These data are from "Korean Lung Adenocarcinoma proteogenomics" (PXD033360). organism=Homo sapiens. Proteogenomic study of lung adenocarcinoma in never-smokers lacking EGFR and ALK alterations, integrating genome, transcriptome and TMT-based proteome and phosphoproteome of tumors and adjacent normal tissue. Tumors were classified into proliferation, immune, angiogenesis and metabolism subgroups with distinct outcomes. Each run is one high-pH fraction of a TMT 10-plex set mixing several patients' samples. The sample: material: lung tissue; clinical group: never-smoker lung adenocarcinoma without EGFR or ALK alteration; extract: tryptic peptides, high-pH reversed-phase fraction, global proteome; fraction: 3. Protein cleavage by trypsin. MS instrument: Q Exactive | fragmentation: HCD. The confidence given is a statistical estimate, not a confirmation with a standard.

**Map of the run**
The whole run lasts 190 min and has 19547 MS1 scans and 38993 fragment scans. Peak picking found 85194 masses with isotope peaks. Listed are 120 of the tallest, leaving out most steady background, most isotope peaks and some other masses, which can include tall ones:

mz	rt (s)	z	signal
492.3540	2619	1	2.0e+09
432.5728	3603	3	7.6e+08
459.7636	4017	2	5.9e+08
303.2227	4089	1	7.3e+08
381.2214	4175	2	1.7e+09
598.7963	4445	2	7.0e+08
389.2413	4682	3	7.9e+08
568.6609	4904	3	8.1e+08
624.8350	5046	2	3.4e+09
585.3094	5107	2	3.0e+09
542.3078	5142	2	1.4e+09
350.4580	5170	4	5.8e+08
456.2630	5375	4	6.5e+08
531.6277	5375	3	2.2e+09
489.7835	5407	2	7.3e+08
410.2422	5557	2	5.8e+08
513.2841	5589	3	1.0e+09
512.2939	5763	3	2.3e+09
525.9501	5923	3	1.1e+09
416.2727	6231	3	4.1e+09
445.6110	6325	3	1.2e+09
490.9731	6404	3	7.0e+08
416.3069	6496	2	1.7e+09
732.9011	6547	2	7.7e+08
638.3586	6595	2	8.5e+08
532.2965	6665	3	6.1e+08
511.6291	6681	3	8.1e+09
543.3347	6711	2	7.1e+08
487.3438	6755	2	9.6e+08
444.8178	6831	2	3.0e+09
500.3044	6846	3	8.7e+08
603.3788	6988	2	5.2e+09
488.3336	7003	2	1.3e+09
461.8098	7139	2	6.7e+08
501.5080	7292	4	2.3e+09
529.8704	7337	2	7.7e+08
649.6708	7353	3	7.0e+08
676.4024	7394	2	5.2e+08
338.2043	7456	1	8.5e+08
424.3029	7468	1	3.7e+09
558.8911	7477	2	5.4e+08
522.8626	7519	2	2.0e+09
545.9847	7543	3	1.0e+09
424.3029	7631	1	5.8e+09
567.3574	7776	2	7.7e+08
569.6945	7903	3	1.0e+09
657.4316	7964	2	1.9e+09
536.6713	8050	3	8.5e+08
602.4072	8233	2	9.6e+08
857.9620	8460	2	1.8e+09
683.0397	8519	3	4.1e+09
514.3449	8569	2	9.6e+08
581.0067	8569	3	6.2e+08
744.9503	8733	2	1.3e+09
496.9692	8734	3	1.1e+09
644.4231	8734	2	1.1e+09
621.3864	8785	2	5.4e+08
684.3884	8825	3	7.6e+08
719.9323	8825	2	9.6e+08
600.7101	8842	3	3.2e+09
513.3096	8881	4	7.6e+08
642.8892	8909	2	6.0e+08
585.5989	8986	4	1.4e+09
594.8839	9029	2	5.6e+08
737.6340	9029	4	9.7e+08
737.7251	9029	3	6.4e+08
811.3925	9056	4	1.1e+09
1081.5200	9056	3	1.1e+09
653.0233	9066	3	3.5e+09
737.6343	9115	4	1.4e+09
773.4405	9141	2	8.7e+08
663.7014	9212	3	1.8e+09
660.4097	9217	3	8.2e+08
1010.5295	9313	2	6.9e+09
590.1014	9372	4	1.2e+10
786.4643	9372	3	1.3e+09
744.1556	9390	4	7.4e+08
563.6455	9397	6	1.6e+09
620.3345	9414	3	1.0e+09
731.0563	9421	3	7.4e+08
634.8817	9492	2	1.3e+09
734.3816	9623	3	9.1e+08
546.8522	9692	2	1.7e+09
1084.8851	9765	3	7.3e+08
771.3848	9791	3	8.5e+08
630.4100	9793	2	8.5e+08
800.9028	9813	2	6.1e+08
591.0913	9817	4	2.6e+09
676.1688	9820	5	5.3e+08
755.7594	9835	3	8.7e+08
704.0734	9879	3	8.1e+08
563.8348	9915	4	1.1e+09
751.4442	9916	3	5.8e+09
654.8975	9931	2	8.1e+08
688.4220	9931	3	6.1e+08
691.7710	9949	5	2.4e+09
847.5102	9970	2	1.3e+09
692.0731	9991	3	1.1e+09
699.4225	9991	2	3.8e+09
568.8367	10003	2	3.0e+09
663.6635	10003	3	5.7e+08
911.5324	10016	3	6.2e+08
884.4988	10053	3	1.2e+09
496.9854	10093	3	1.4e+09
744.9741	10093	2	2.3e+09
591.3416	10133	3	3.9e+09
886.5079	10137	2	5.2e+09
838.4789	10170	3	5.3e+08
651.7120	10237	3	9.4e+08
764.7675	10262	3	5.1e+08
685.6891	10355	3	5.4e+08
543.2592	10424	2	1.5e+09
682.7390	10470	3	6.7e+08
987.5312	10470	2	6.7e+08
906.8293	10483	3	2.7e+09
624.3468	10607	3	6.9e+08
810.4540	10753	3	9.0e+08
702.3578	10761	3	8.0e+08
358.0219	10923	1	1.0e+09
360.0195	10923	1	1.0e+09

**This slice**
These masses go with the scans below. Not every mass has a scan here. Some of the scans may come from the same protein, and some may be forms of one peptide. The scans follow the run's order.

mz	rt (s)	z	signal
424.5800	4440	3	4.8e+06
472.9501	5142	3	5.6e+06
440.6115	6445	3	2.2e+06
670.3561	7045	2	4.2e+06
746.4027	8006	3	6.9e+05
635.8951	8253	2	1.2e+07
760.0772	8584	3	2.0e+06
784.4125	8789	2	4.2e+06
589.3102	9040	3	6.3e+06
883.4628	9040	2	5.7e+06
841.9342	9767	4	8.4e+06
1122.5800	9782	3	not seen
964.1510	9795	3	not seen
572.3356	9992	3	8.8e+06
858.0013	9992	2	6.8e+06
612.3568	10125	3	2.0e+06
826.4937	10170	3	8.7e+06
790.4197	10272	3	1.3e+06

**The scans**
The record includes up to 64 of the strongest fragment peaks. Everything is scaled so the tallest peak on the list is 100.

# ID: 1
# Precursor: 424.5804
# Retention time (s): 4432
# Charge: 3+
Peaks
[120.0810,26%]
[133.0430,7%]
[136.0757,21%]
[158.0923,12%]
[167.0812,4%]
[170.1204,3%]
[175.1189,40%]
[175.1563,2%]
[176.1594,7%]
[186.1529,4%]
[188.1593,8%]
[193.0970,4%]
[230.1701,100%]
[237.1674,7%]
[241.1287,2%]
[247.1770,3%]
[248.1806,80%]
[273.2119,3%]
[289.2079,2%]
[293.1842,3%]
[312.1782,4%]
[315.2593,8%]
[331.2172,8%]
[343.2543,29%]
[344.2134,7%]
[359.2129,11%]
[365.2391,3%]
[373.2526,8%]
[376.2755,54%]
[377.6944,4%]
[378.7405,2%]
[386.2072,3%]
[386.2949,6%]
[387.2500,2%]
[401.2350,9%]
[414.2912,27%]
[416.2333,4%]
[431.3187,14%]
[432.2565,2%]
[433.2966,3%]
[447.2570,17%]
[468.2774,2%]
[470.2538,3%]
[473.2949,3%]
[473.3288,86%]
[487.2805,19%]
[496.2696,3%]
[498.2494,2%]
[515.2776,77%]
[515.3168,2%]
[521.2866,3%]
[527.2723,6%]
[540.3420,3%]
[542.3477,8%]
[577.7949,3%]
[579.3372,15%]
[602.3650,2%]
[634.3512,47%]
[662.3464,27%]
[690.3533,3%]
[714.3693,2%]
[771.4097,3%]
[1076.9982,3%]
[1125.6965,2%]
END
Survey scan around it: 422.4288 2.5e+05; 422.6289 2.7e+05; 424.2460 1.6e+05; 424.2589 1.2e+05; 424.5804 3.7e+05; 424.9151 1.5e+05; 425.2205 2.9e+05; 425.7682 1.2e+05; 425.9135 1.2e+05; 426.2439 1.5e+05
Fragment annotation:
376.2755 y1
473.3288 y2
237.1674 y2^2
344.2134 b1
401.2350 b2
515.2776 b3
662.3464 b4
498.2494 b3-NH3
487.2805 a3
634.3512 a4
120.0810 immonium F
230.1701 tag ion
Sequence: [TMT6plex]-NGNFHPK[TMT6plex] (highly likely, 95%)

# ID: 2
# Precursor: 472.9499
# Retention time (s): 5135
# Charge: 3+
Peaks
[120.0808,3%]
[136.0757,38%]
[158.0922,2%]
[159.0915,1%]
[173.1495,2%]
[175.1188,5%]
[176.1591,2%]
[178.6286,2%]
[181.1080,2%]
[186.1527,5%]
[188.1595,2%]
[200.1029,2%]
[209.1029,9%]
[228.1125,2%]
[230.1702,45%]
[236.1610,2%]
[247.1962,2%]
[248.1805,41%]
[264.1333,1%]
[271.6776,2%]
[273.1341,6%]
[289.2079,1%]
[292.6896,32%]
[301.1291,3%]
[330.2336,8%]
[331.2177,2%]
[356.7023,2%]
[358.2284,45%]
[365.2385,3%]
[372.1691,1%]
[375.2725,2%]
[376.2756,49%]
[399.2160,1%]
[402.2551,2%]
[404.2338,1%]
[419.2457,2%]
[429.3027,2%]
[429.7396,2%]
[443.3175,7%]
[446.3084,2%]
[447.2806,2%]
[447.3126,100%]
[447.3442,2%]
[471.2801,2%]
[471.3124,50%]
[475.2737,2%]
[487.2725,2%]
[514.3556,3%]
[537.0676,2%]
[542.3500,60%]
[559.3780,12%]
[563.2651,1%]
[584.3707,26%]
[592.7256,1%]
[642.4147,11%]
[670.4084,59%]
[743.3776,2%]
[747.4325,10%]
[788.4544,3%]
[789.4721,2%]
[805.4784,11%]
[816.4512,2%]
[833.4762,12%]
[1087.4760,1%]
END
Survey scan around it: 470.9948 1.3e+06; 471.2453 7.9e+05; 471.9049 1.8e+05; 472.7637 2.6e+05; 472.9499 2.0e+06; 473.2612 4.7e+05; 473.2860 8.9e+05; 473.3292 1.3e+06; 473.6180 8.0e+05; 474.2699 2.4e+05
Fragment annotation:
376.2756 y1
447.3126 y2
584.3707 y3
292.6896 y3^2
747.4325 y4
358.2284 b1
471.3124 b2
542.3500 b3
670.4084 b4
833.4762 b5
429.3027 y2-H2O
429.7396 y5-NH3^2
816.4512 b5-NH3
330.2336 a1
443.3175 a2
514.3556 a3
642.4147 a4
805.4784 a5
181.1080 HA-CO internal
200.1029 AQ internal
209.1029 HA internal
273.1341 YH-CO internal
301.1291 YH internal
372.1691 YHA internal
136.0757 immonium Y
230.1702 tag ion
Sequence: [TMT6plex]-QLAQYHAK[TMT6plex] (almost certain, 99%)

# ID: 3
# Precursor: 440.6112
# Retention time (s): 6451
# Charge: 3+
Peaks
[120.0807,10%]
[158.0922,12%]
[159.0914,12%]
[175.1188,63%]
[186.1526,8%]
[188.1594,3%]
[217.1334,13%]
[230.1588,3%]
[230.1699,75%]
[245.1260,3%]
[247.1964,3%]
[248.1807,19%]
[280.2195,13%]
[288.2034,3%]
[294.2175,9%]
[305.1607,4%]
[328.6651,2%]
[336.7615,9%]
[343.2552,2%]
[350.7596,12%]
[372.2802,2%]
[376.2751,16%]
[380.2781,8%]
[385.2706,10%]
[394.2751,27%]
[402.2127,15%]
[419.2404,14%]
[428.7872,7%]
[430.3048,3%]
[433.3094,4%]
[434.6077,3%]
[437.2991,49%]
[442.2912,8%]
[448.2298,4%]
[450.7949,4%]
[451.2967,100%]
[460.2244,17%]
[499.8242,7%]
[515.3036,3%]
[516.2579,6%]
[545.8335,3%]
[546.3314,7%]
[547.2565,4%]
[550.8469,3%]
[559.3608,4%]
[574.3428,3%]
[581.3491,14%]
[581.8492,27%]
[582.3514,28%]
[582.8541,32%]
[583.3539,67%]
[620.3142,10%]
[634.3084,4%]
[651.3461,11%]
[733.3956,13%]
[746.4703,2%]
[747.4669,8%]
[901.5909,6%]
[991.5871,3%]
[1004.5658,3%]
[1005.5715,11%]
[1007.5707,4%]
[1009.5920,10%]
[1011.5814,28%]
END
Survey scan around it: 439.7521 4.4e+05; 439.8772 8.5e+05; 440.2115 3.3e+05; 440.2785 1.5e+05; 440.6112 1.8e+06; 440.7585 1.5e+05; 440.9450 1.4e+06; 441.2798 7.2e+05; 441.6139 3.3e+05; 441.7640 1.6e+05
Fragment annotation:
175.1188 y1
419.2404 y3
620.3142 y5
733.3956 y6
294.2175 b1^2
350.7596 b2^2
394.2751 b3^2
901.5909 b4
451.2967 b4^2
499.8242 b5^2
158.0922 y1-NH3
305.1607 y2-NH3
402.2127 y3-NH3
516.2579 y4-NH3
385.2706 b3-H2O^2
442.2912 b4-H2O^2
434.6077 precursor-H2O^3
120.0807 immonium F
230.1699 tag ion
Sequence: [TMT6plex]-K[TMT6plex]LSNPFR (almost certain, 99%)

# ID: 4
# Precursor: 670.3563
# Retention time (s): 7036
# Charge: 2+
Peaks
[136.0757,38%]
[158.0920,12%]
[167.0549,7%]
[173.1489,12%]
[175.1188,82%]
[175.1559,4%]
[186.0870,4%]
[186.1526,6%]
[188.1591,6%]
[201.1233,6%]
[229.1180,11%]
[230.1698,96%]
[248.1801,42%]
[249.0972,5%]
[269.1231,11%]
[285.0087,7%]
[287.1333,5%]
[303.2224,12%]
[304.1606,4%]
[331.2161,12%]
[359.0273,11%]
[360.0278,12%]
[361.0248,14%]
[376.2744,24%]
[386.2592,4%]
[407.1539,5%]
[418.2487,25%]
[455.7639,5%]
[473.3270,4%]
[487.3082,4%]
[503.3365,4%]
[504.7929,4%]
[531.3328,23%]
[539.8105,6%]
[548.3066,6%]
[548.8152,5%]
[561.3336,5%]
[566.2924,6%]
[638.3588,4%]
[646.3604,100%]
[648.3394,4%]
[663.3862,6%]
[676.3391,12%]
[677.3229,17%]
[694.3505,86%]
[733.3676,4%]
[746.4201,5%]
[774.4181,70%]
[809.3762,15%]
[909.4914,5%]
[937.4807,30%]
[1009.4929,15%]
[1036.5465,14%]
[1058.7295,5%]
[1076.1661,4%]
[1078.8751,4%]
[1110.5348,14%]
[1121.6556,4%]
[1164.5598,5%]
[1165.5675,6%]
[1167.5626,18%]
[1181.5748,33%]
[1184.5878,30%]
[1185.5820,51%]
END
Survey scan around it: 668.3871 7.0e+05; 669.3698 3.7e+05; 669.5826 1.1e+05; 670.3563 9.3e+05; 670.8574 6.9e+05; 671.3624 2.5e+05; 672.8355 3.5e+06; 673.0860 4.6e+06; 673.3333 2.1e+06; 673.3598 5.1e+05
Fragment annotation:
175.1188 y1
304.1606 y2
566.2924 y4
694.3505 y5
809.3762 y6
1009.4929 y8
331.2161 b1
418.2487 b2
531.3328 b3
646.3604 b4
774.4181 b5
937.4807 b6
1036.5465 b7
158.0920 y1-NH3
287.1333 y2-NH3
676.3391 y5-H2O
677.3229 y5-NH3
303.2224 a1
503.3365 a3
746.4201 a5
909.4914 a6
201.1233 SL internal
229.1180 LD internal
407.1539 DQY internal
136.0757 immonium Y
230.1698 tag ion
Sequence: [TMT6plex]-TSLDQYVER (almost certain, 99%)

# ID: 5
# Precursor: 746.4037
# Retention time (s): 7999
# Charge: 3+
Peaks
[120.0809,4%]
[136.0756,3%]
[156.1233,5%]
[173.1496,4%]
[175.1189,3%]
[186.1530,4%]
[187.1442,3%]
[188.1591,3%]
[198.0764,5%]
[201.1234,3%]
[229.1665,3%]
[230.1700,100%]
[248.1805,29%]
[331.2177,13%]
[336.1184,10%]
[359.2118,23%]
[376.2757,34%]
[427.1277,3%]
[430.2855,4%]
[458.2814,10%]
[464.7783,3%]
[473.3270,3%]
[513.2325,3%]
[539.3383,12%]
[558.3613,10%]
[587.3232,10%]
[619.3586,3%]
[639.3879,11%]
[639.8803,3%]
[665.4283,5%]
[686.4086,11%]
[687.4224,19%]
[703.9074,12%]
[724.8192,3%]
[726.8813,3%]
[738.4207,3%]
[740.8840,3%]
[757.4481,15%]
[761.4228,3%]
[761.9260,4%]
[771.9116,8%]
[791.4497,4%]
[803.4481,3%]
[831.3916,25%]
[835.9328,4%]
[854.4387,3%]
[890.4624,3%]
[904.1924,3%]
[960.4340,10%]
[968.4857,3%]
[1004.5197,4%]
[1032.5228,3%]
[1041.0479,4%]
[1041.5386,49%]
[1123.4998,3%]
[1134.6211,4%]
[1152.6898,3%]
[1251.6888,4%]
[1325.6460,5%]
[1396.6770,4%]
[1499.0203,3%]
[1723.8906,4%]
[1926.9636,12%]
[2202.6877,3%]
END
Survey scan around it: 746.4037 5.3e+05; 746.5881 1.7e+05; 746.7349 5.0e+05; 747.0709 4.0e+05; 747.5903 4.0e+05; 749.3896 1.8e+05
Fragment annotation:
376.2757 y1
539.3383 y2
686.4086 y3
757.4481 y4
639.3879 y6^2
703.9074 y7^2
761.4228 y8^2
890.4624 y10^2
359.2118 b1
458.2814 b2
587.3232 b3
831.3916 b5
960.4340 b6
1123.4998 b7
740.8840 b8^2
331.2177 a1
430.2855 a2
120.0809 immonium F
136.0756 immonium Y
230.1700 tag ion
761.9260 y8^2+i
Sequence: [TMT6plex]-EVEEDEYK[TMT6plex]AFYK[TMT6plex] (almost certain, 99%)

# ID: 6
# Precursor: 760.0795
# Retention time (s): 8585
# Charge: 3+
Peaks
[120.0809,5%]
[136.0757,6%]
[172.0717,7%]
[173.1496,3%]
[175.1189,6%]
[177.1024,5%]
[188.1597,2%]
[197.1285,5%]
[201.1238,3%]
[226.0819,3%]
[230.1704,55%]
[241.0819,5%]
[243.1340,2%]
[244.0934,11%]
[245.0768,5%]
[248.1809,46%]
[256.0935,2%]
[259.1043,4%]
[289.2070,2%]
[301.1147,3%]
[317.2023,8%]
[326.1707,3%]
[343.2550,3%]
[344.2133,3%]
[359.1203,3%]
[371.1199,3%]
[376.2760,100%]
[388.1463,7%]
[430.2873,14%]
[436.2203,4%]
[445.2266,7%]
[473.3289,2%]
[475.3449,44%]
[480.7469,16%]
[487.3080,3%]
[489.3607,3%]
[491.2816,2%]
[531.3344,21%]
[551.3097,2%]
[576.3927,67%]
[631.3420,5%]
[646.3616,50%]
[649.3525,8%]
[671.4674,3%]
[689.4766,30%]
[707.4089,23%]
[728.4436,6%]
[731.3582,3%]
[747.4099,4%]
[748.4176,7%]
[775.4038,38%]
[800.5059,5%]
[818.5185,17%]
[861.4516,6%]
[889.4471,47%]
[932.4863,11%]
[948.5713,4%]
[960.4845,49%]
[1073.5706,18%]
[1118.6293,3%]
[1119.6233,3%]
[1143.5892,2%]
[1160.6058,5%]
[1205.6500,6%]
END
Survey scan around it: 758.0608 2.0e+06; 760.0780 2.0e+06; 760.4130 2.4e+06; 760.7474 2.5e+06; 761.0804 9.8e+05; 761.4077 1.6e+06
Fragment annotation:
376.2760 y1
475.3449 y2
576.3927 y3
689.4766 y4
818.5185 y5
1118.6293 y8
1205.6500 y9
317.2023 b1
430.2873 b2
531.3344 b3
646.3616 b4
775.4038 b5
889.4471 b6
960.4845 b7
1073.5706 b8
1160.6058 b9
671.4674 y4-H2O
800.5059 y5-H2O
289.2070 a1
747.4099 a5
861.4516 a6
932.4863 a7
172.0717 GN internal
201.1238 LS internal
226.0819 EN-H2O internal
243.1340 EL internal
244.0934 EN internal
245.0768 DE internal
259.1043 SGN internal
301.1147 GNE internal
359.1203 DEN internal
388.1463 SGNE internal
230.1704 tag ion
1119.6233 y8+i
Sequence: [TMT6plex]-SLTDENALSGNEELTVK[TMT6plex] (almost certain, 99%)

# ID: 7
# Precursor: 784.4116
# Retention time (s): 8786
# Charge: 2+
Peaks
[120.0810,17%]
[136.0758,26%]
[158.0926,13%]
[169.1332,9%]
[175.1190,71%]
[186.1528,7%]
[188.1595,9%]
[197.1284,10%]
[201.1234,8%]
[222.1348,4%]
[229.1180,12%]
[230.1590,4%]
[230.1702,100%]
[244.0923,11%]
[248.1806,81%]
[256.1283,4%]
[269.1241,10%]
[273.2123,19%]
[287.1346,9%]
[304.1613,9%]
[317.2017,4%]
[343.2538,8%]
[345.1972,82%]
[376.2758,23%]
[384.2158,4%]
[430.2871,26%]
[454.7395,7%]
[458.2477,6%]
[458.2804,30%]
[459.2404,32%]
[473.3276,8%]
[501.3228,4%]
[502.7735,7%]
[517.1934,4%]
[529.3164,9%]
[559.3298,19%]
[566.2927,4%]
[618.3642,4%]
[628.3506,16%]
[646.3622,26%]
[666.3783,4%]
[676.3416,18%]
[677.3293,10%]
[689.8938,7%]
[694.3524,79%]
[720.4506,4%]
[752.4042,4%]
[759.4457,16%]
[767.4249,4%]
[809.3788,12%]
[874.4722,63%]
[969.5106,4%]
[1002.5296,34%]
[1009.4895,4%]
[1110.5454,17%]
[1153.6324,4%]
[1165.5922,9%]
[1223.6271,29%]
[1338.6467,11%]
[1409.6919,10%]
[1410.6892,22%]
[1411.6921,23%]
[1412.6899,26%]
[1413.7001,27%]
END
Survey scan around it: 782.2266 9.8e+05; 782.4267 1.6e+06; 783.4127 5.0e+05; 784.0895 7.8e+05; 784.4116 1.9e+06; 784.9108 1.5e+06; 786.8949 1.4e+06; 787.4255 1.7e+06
Against scan 4, the neutral mass is about 228.11 Da heavier. The peaks in common include that scan's y1, y2, y4, y5, y6 and y8. Shifted by that mass: that scan's b1 to 559.3298 (b3 here), b2 to 646.3622 (b4 here), b3 to 759.4457 (b5 here), b4 to 874.4722 (b6 here), b5 to 1002.5296 (b7 here).
Fragment annotation:
175.1190 y1
304.1613 y2
566.2927 y4
694.3524 y5
809.3788 y6
1009.4895 y8
1110.5454 y9
1223.6271 y10
345.1972 b1
458.2804 b2
559.3298 b3
646.3622 b4
759.4457 b5
874.4722 b6
1002.5296 b7
1165.5922 b8
158.0926 y1-NH3
287.1346 y2-NH3
676.3416 y5-H2O
677.3293 y5-NH3
628.3506 b4-H2O
317.2017 a1
430.2871 a2
618.3642 a4
201.1234 SL internal
229.1180 LD internal
244.0923 DQ internal
136.0758 immonium Y
230.1702 tag ion
Sequence: [TMT6plex]-DITSLDQYVER (almost certain, 99%)

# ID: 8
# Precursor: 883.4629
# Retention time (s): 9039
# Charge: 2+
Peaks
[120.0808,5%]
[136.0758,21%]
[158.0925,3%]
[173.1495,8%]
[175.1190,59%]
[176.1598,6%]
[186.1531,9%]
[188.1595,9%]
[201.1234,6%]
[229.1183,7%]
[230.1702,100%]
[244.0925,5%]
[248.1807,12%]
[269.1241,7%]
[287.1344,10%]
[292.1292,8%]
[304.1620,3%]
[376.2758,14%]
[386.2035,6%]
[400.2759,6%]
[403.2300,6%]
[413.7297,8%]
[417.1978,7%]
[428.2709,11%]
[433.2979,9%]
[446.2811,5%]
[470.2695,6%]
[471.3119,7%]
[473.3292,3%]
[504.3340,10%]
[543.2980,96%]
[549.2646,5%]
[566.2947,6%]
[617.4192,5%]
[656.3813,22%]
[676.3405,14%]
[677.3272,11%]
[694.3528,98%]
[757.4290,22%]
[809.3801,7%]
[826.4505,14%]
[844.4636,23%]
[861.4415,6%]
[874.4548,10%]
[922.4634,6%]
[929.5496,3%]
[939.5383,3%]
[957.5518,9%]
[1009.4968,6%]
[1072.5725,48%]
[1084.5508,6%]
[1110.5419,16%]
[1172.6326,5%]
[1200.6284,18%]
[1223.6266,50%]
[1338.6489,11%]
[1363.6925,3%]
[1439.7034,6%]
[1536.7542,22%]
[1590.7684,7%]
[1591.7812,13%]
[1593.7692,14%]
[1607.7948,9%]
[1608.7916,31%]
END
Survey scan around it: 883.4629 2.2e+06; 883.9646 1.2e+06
Relative to scan 7, this peptide measures about 198.10 Da heavier. Recurring here: scan 7's y1, y2, y4, y5, y6, y8, y9 and y10. Shifted by that mass: scan 7's b1 to 543.2980 (b3 here), b2 to 656.3813 (b4 here), b3 to 757.4290 (b5 here), b4 to 844.4636 (b6 here), b5 to 957.5518 (b7 here).
Fragment annotation:
175.1190 y1
304.1620 y2
403.2300 y3
566.2947 y4
694.3528 y5
809.3801 y6
922.4634 y7
1009.4968 y8
1110.5419 y9
1223.6266 y10
1338.6489 y11
1439.7034 y12
428.2709 b2
543.2980 b3
656.3813 b4
757.4290 b5
844.4636 b6
957.5518 b7
1072.5725 b8
1200.6284 b9
1363.6925 b10
158.0925 y1-NH3
287.1344 y2-NH3
386.2035 y3-NH3
549.2646 y4-NH3
676.3405 y5-H2O
677.3272 y5-NH3
826.4505 b6-H2O
939.5383 b7-H2O
400.2759 a2
929.5496 a7
1172.6326 a9
874.4548 precursor-H2O^2
201.1234 SL internal
229.1183 DI internal
244.0925 DQ internal
292.1292 QY internal
417.1978 DITS internal
136.0758 immonium Y
230.1702 tag ion
Sequence: [TMT6plex]-PTDITSLDQYVER (almost certain, 99%)

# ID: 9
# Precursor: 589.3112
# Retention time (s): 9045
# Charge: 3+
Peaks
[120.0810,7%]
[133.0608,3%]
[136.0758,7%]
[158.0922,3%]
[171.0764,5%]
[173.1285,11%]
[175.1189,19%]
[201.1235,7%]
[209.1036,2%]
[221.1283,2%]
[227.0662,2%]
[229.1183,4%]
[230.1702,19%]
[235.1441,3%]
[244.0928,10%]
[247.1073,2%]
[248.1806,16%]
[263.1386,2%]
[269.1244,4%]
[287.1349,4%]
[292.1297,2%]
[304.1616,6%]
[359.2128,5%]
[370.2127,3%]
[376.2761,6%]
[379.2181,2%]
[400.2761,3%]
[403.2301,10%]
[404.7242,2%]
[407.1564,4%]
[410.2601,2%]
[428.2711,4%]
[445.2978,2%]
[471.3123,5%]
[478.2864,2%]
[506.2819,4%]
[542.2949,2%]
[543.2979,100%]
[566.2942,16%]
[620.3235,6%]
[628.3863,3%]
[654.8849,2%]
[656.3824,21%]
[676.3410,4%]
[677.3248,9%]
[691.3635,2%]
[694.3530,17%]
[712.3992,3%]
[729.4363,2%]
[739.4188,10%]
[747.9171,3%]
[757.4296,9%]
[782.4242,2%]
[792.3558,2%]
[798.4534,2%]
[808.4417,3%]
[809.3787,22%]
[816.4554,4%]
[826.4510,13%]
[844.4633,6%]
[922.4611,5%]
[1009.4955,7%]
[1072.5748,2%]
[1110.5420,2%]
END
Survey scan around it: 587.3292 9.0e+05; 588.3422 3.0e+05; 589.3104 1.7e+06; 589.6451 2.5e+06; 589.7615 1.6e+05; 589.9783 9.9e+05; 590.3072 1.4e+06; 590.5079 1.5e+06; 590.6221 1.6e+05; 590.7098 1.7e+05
Same neutral mass as scan 8, at another charge and at about the same time. The peaks in common include that scan's y2, y3, y4, y5, y6, y7, y8 and y9.
Fragment annotation:
175.1189 y1
304.1616 y2
403.2301 y3
566.2942 y4
694.3530 y5
809.3787 y6
922.4611 y7
1009.4955 y8
1110.5420 y9
428.2711 b2
543.2979 b3
656.3824 b4
757.4296 b5
844.4633 b6
1072.5748 b8
158.0922 y1-NH3
287.1349 y2-NH3
676.3410 y5-H2O
677.3248 y5-NH3
792.3558 y6-NH3
410.2601 b2-H2O
739.4188 b5-H2O
826.4510 b6-H2O
400.2761 a2
628.3863 a4
729.4363 a5
173.1285 SL-CO internal
201.1235 SL internal
229.1183 DI internal
235.1441 YV-CO internal
244.0928 DQ internal
263.1386 YV internal
292.1297 QY internal
407.1564 DQY internal
136.0758 immonium Y
230.1702 tag ion
Sequence: [TMT6plex]-PTDITSLDQYVER (almost certain, 99%)

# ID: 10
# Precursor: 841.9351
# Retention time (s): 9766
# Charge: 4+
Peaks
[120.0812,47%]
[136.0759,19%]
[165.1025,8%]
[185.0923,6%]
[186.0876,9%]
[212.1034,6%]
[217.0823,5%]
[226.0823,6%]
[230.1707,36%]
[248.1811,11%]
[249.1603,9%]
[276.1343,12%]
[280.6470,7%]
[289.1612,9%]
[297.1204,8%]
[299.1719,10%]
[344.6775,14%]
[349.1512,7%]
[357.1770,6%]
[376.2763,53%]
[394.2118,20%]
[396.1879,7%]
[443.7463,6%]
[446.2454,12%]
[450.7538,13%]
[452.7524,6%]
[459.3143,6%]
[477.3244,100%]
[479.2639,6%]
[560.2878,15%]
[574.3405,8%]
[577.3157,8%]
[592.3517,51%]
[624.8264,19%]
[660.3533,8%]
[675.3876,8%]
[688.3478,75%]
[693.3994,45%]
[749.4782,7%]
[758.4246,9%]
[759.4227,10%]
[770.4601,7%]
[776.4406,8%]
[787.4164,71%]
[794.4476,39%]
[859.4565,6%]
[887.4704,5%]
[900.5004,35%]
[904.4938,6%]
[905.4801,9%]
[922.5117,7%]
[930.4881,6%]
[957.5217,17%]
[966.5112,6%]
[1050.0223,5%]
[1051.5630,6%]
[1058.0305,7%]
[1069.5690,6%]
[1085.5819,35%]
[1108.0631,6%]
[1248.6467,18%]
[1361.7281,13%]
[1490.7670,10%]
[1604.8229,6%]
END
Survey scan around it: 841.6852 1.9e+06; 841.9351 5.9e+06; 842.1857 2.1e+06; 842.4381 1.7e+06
Fragment annotation:
376.2763 y1
477.3244 y2
592.3517 y3
693.3994 y4
794.4476 y5
922.5117 y6
1069.5690 y7
446.2454 b2
560.2878 b3
688.3478 b4
787.4164 b5
900.5004 b6
957.5217 b7
1085.5819 b8
1248.6467 b9
1361.7281 b10
1490.7670 b11
1604.8229 b12
459.3143 y2-H2O
574.3405 y3-H2O
675.3876 y4-H2O
776.4406 y5-H2O
904.4938 y6-H2O
905.4801 y6-NH3
452.7524 y6-H2O^2
1051.5630 y7-H2O
1050.0223 y17-H2O^2
660.3533 a4
759.4227 a5
186.0876 GQ internal
217.0823 TD internal
276.1343 FQ internal
299.1719 LGQ internal
349.1512 GQY internal
357.1770 IEN internal
120.0812 immonium F
136.0759 immonium Y
230.1707 tag ion
Sequence: [TMT6plex]-SENQVLGQYIENLM[Oxidation]SASSVFQTTDTK[TMT6plex] (highly likely, 90%)

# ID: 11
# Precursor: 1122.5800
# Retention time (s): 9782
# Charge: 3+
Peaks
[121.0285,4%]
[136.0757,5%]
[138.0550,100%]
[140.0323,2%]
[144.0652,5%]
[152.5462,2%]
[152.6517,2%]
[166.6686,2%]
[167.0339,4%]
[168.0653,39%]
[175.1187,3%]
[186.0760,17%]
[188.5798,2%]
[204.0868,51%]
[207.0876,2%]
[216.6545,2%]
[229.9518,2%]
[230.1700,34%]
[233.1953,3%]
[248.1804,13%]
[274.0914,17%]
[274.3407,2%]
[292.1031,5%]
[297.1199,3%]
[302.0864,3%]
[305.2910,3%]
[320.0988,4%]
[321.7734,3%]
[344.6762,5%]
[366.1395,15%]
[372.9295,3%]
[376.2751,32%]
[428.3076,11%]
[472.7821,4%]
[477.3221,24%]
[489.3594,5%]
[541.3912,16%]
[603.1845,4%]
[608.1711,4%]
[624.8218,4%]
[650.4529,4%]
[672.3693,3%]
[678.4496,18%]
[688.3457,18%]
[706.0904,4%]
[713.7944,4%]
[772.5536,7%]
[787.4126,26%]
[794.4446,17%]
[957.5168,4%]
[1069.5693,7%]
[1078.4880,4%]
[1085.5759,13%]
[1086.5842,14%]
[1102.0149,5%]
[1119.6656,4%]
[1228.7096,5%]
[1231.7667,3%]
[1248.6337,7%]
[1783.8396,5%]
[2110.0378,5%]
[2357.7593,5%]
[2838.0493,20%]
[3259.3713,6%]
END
Fragment annotation:
376.2751 y1
477.3221 y2
794.4446 y5
1069.5693 y7
688.3457 b4
787.4126 b5
957.5168 b7
1085.5759 b8
1248.6337 b9
2110.0378 b17
136.0757 immonium Y
230.1700 tag ion
1086.5842 b8+i
Sequence: [TMT6plex]-SENQVLGQYIENLM[Oxidation]SASSVFQTTDTK[TMT6plex] selected as M+1 (highly likely, 85%)

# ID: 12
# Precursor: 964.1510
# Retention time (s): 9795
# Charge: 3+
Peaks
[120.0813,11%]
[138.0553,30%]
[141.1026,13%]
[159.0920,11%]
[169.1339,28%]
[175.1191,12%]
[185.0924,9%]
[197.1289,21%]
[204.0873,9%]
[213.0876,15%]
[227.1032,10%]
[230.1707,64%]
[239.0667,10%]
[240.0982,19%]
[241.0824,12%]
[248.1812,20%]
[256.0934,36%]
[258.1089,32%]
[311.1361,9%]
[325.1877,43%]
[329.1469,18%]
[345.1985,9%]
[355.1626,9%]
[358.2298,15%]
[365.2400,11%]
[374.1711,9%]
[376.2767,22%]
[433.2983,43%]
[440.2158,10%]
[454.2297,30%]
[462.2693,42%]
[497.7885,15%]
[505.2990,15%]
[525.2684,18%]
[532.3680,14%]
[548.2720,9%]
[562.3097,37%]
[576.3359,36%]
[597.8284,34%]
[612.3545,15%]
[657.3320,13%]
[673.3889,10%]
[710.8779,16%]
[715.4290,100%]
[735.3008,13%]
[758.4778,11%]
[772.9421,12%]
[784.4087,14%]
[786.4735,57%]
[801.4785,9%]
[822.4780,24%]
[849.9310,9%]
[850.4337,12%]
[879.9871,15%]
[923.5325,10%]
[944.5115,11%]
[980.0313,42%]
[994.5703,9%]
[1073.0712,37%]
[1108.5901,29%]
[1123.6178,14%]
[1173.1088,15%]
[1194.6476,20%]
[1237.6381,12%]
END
Fragment annotation:
358.2298 b1
505.2990 b2
576.3359 b3
673.3889 b4
786.4735 b5
923.5325 b6
462.2693 b6^2
994.5703 b7
497.7885 b7^2
1123.6178 b8
562.3097 b8^2
1194.6476 b9
597.8284 b9^2
710.8779 b11^2
784.4087 b12^2
849.9310 b13^2
758.4778 a5
374.1711 PEF internal
120.0813 immonium F
230.1707 tag ion
850.4337 b13^2+i
Sequence: [TMT6plex]-QFAPIHAEAPEFMEM[Oxidation]SVEQEILV (more likely than not, 80%) / [TMT6plex]-QFAPIHAEAPEFM[Oxidation]EMSVEQEILV (less likely, 10%)

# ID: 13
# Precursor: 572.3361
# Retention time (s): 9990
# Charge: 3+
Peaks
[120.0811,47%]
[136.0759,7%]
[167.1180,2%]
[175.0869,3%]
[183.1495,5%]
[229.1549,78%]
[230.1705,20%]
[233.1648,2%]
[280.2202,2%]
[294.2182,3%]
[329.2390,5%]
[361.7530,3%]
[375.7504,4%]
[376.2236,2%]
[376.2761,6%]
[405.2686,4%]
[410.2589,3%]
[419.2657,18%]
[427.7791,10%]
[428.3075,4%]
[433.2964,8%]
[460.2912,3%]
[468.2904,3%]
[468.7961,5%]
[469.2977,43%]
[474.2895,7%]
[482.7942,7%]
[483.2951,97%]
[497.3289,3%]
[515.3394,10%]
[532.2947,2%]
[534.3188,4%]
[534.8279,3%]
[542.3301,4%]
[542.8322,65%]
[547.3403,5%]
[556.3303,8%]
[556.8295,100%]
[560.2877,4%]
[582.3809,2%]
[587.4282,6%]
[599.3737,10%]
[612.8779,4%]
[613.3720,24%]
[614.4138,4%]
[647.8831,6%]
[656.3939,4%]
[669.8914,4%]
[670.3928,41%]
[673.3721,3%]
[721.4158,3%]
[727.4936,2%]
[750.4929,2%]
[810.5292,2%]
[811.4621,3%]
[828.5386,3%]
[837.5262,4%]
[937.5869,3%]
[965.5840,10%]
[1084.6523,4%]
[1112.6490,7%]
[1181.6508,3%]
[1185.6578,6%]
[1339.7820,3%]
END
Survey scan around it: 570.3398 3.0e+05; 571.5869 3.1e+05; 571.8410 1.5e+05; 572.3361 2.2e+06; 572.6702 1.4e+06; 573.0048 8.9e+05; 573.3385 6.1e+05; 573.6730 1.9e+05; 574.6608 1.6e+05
Fragment annotation:
229.1549 y2
376.2236 y3
587.4282 b1
294.2182 b1^2
750.4929 b2
375.7504 b2^2
837.5262 b3
419.2657 b3^2
965.5840 b4
483.2951 b4^2
1112.6490 b5
556.8295 b5^2
613.3720 b6^2
1339.7820 b7
670.3928 b7^2
410.2589 b3-H2O^2
474.2895 b4-H2O^2
937.5869 a4
1084.6523 a5
120.0811 immonium F
136.0759 immonium Y
230.1705 tag ion
Sequence: [TMT6plex]-K[TMT6plex]YSQFINFPI (almost certain, 99%)

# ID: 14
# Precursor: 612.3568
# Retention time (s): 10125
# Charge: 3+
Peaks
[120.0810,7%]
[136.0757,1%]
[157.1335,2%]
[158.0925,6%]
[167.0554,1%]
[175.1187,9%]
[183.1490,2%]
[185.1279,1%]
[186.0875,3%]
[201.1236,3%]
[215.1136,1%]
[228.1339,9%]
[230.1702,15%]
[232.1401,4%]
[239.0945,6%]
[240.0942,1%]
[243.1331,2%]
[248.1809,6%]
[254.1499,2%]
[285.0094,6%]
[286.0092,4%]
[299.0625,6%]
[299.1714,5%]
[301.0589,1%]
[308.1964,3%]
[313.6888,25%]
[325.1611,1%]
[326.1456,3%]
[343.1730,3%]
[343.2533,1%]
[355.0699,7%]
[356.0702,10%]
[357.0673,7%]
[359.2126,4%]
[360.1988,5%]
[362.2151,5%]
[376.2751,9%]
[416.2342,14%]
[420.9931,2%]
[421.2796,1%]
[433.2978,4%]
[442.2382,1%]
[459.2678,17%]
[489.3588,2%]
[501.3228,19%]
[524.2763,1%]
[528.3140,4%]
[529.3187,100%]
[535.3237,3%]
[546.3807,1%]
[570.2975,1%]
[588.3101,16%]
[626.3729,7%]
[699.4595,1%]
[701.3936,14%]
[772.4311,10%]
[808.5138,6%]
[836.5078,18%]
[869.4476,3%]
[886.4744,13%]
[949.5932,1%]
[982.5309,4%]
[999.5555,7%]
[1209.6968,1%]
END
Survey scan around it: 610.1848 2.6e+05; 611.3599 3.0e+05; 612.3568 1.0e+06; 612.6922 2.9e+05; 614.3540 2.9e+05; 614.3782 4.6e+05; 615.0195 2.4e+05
Fragment annotation:
175.1187 y1
232.1401 y2
360.1988 y3
459.2678 y4
588.3101 y5
701.3936 y6
772.4311 y7
886.4744 y8
999.5555 y9
1209.6968 y11
359.2126 b1
416.2342 b2
529.3187 b3
626.3729 b4
836.5078 b6
949.5932 b7
158.0925 y1-NH3
215.1136 y2-NH3
343.1730 y3-NH3
442.2382 y4-NH3
570.2975 y5-H2O
869.4476 y8-NH3
982.5309 y9-NH3
501.3228 a3
808.5138 a6
157.1335 AL-CO internal
185.1279 AL internal
186.0875 NA internal
228.1339 LN internal
243.1331 LE internal
299.1714 LNA internal
308.1964 LPP internal
421.2796 LPPI internal
535.3237 PPILN internal
230.1702 tag ion
Sequence: [TMT6plex]-EGLPPILNALEVQGR (almost certain, 99%)

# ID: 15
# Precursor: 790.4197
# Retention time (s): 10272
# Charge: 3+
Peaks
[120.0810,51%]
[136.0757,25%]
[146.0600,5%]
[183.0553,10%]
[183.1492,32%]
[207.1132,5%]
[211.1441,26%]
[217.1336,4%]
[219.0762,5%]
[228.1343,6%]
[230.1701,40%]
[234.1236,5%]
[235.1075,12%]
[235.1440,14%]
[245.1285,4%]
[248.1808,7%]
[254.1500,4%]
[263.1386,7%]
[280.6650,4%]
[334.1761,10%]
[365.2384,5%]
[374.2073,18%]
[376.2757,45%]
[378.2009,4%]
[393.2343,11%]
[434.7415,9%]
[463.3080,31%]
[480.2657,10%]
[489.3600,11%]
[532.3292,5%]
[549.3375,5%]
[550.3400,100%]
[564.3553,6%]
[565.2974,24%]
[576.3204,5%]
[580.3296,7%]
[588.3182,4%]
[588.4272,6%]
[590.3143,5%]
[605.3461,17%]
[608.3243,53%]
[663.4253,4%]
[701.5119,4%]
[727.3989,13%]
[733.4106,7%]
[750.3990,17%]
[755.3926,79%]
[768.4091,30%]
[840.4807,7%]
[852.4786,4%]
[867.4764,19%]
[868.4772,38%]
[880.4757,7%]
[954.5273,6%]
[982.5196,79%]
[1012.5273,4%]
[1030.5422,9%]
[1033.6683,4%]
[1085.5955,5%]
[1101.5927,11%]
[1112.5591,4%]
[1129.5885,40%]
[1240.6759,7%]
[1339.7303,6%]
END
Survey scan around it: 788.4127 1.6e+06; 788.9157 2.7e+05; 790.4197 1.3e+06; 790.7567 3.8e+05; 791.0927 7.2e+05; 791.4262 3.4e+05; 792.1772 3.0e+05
Fragment annotation:
376.2757 y1
463.3080 y2
550.3400 y3
768.4091 y4
867.4764 y5
1030.5422 y6
1240.6759 y8
393.2343 b1
480.2657 b2
608.3243 b3
755.3926 b4
868.4772 b5
982.5196 b6
1129.5885 b7
1339.7303 b9
532.3292 y3-H2O
750.3990 y4-H2O
1012.5273 y6-H2O
590.3143 b3-H2O
1112.5591 b7-NH3
365.2384 a1
580.3296 a3
727.3989 a4
840.4807 a5
954.5273 a6
1101.5927 a7
183.1492 PI-CO internal
211.1441 PI internal
217.1336 FP-CO internal
228.1343 IN internal
235.1440 YV-CO internal
245.1285 FP internal
263.1386 YV internal
374.2073 PIY internal
120.0810 immonium F
136.0757 immonium Y
230.1701 tag ion
Sequence: [TMT6plex]-YSQFINFPIYVW[Dioxidation]SSK[TMT6plex] (highly likely, 90%)

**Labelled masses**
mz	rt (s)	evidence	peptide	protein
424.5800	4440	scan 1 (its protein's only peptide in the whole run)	[TMT6plex]-NGNFHPK[TMT6plex]	IGFBP4 (rests on one peptide)
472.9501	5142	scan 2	[TMT6plex]-QLAQYHAK[TMT6plex]	PSMD2
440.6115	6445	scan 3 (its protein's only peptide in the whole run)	[TMT6plex]-K[TMT6plex]LSNPFR	IFIT1 (rests on one peptide)
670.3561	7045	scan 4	[TMT6plex]-TSLDQYVER	HSP90B1
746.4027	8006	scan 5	[TMT6plex]-EVEEDEYK[TMT6plex]AFYK[TMT6plex]	HSP90B1
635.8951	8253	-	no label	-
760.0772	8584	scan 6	[TMT6plex]-SLTDENALSGNEELTVK[TMT6plex]	HSP90B1
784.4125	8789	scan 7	[TMT6plex]-DITSLDQYVER	HSP90B1
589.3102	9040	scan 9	[TMT6plex]-PTDITSLDQYVER	HSP90B1
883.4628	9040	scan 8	[TMT6plex]-PTDITSLDQYVER	HSP90B1
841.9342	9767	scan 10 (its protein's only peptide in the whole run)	[TMT6plex]-SENQVLGQYIENLM[Oxidation]SASSVFQTTDTK[TMT6plex]	SCOC (rests on one peptide)
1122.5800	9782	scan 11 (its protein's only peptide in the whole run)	[TMT6plex]-SENQVLGQYIENLM[Oxidation]SASSVFQTTDTK[TMT6plex] selected as M+1	SCOC (rests on one peptide)
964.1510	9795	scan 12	[TMT6plex]-QFAPIHAEAPEFMEM[Oxidation]SVEQEILV (site uncertain)	ATP5F1B
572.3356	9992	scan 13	[TMT6plex]-K[TMT6plex]YSQFINFPI	HSP90B1
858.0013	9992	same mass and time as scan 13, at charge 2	[TMT6plex]-K[TMT6plex]YSQFINFPI	HSP90B1
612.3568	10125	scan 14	[TMT6plex]-EGLPPILNALEVQGR	ATP5F1B
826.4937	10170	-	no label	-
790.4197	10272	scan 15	[TMT6plex]-YSQFINFPIYVW[Dioxidation]SSK[TMT6plex]	HSP90B1

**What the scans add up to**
- Scans 4, 5, 6, 7, 8, 9, 13 and 15: 7 peptides of Endoplasmin (HSP90B1, P14625). These scans cover residues 119-135, 270-285, 349-360 and 518-530 of its 803 residues.
- Scans 12 and 14: 2 peptides of ATP synthase F(1) complex subunit beta, mitochondrial (ATP5F1B, P06576). These scans cover residues 77-91 and 162-184 of its 529 residues.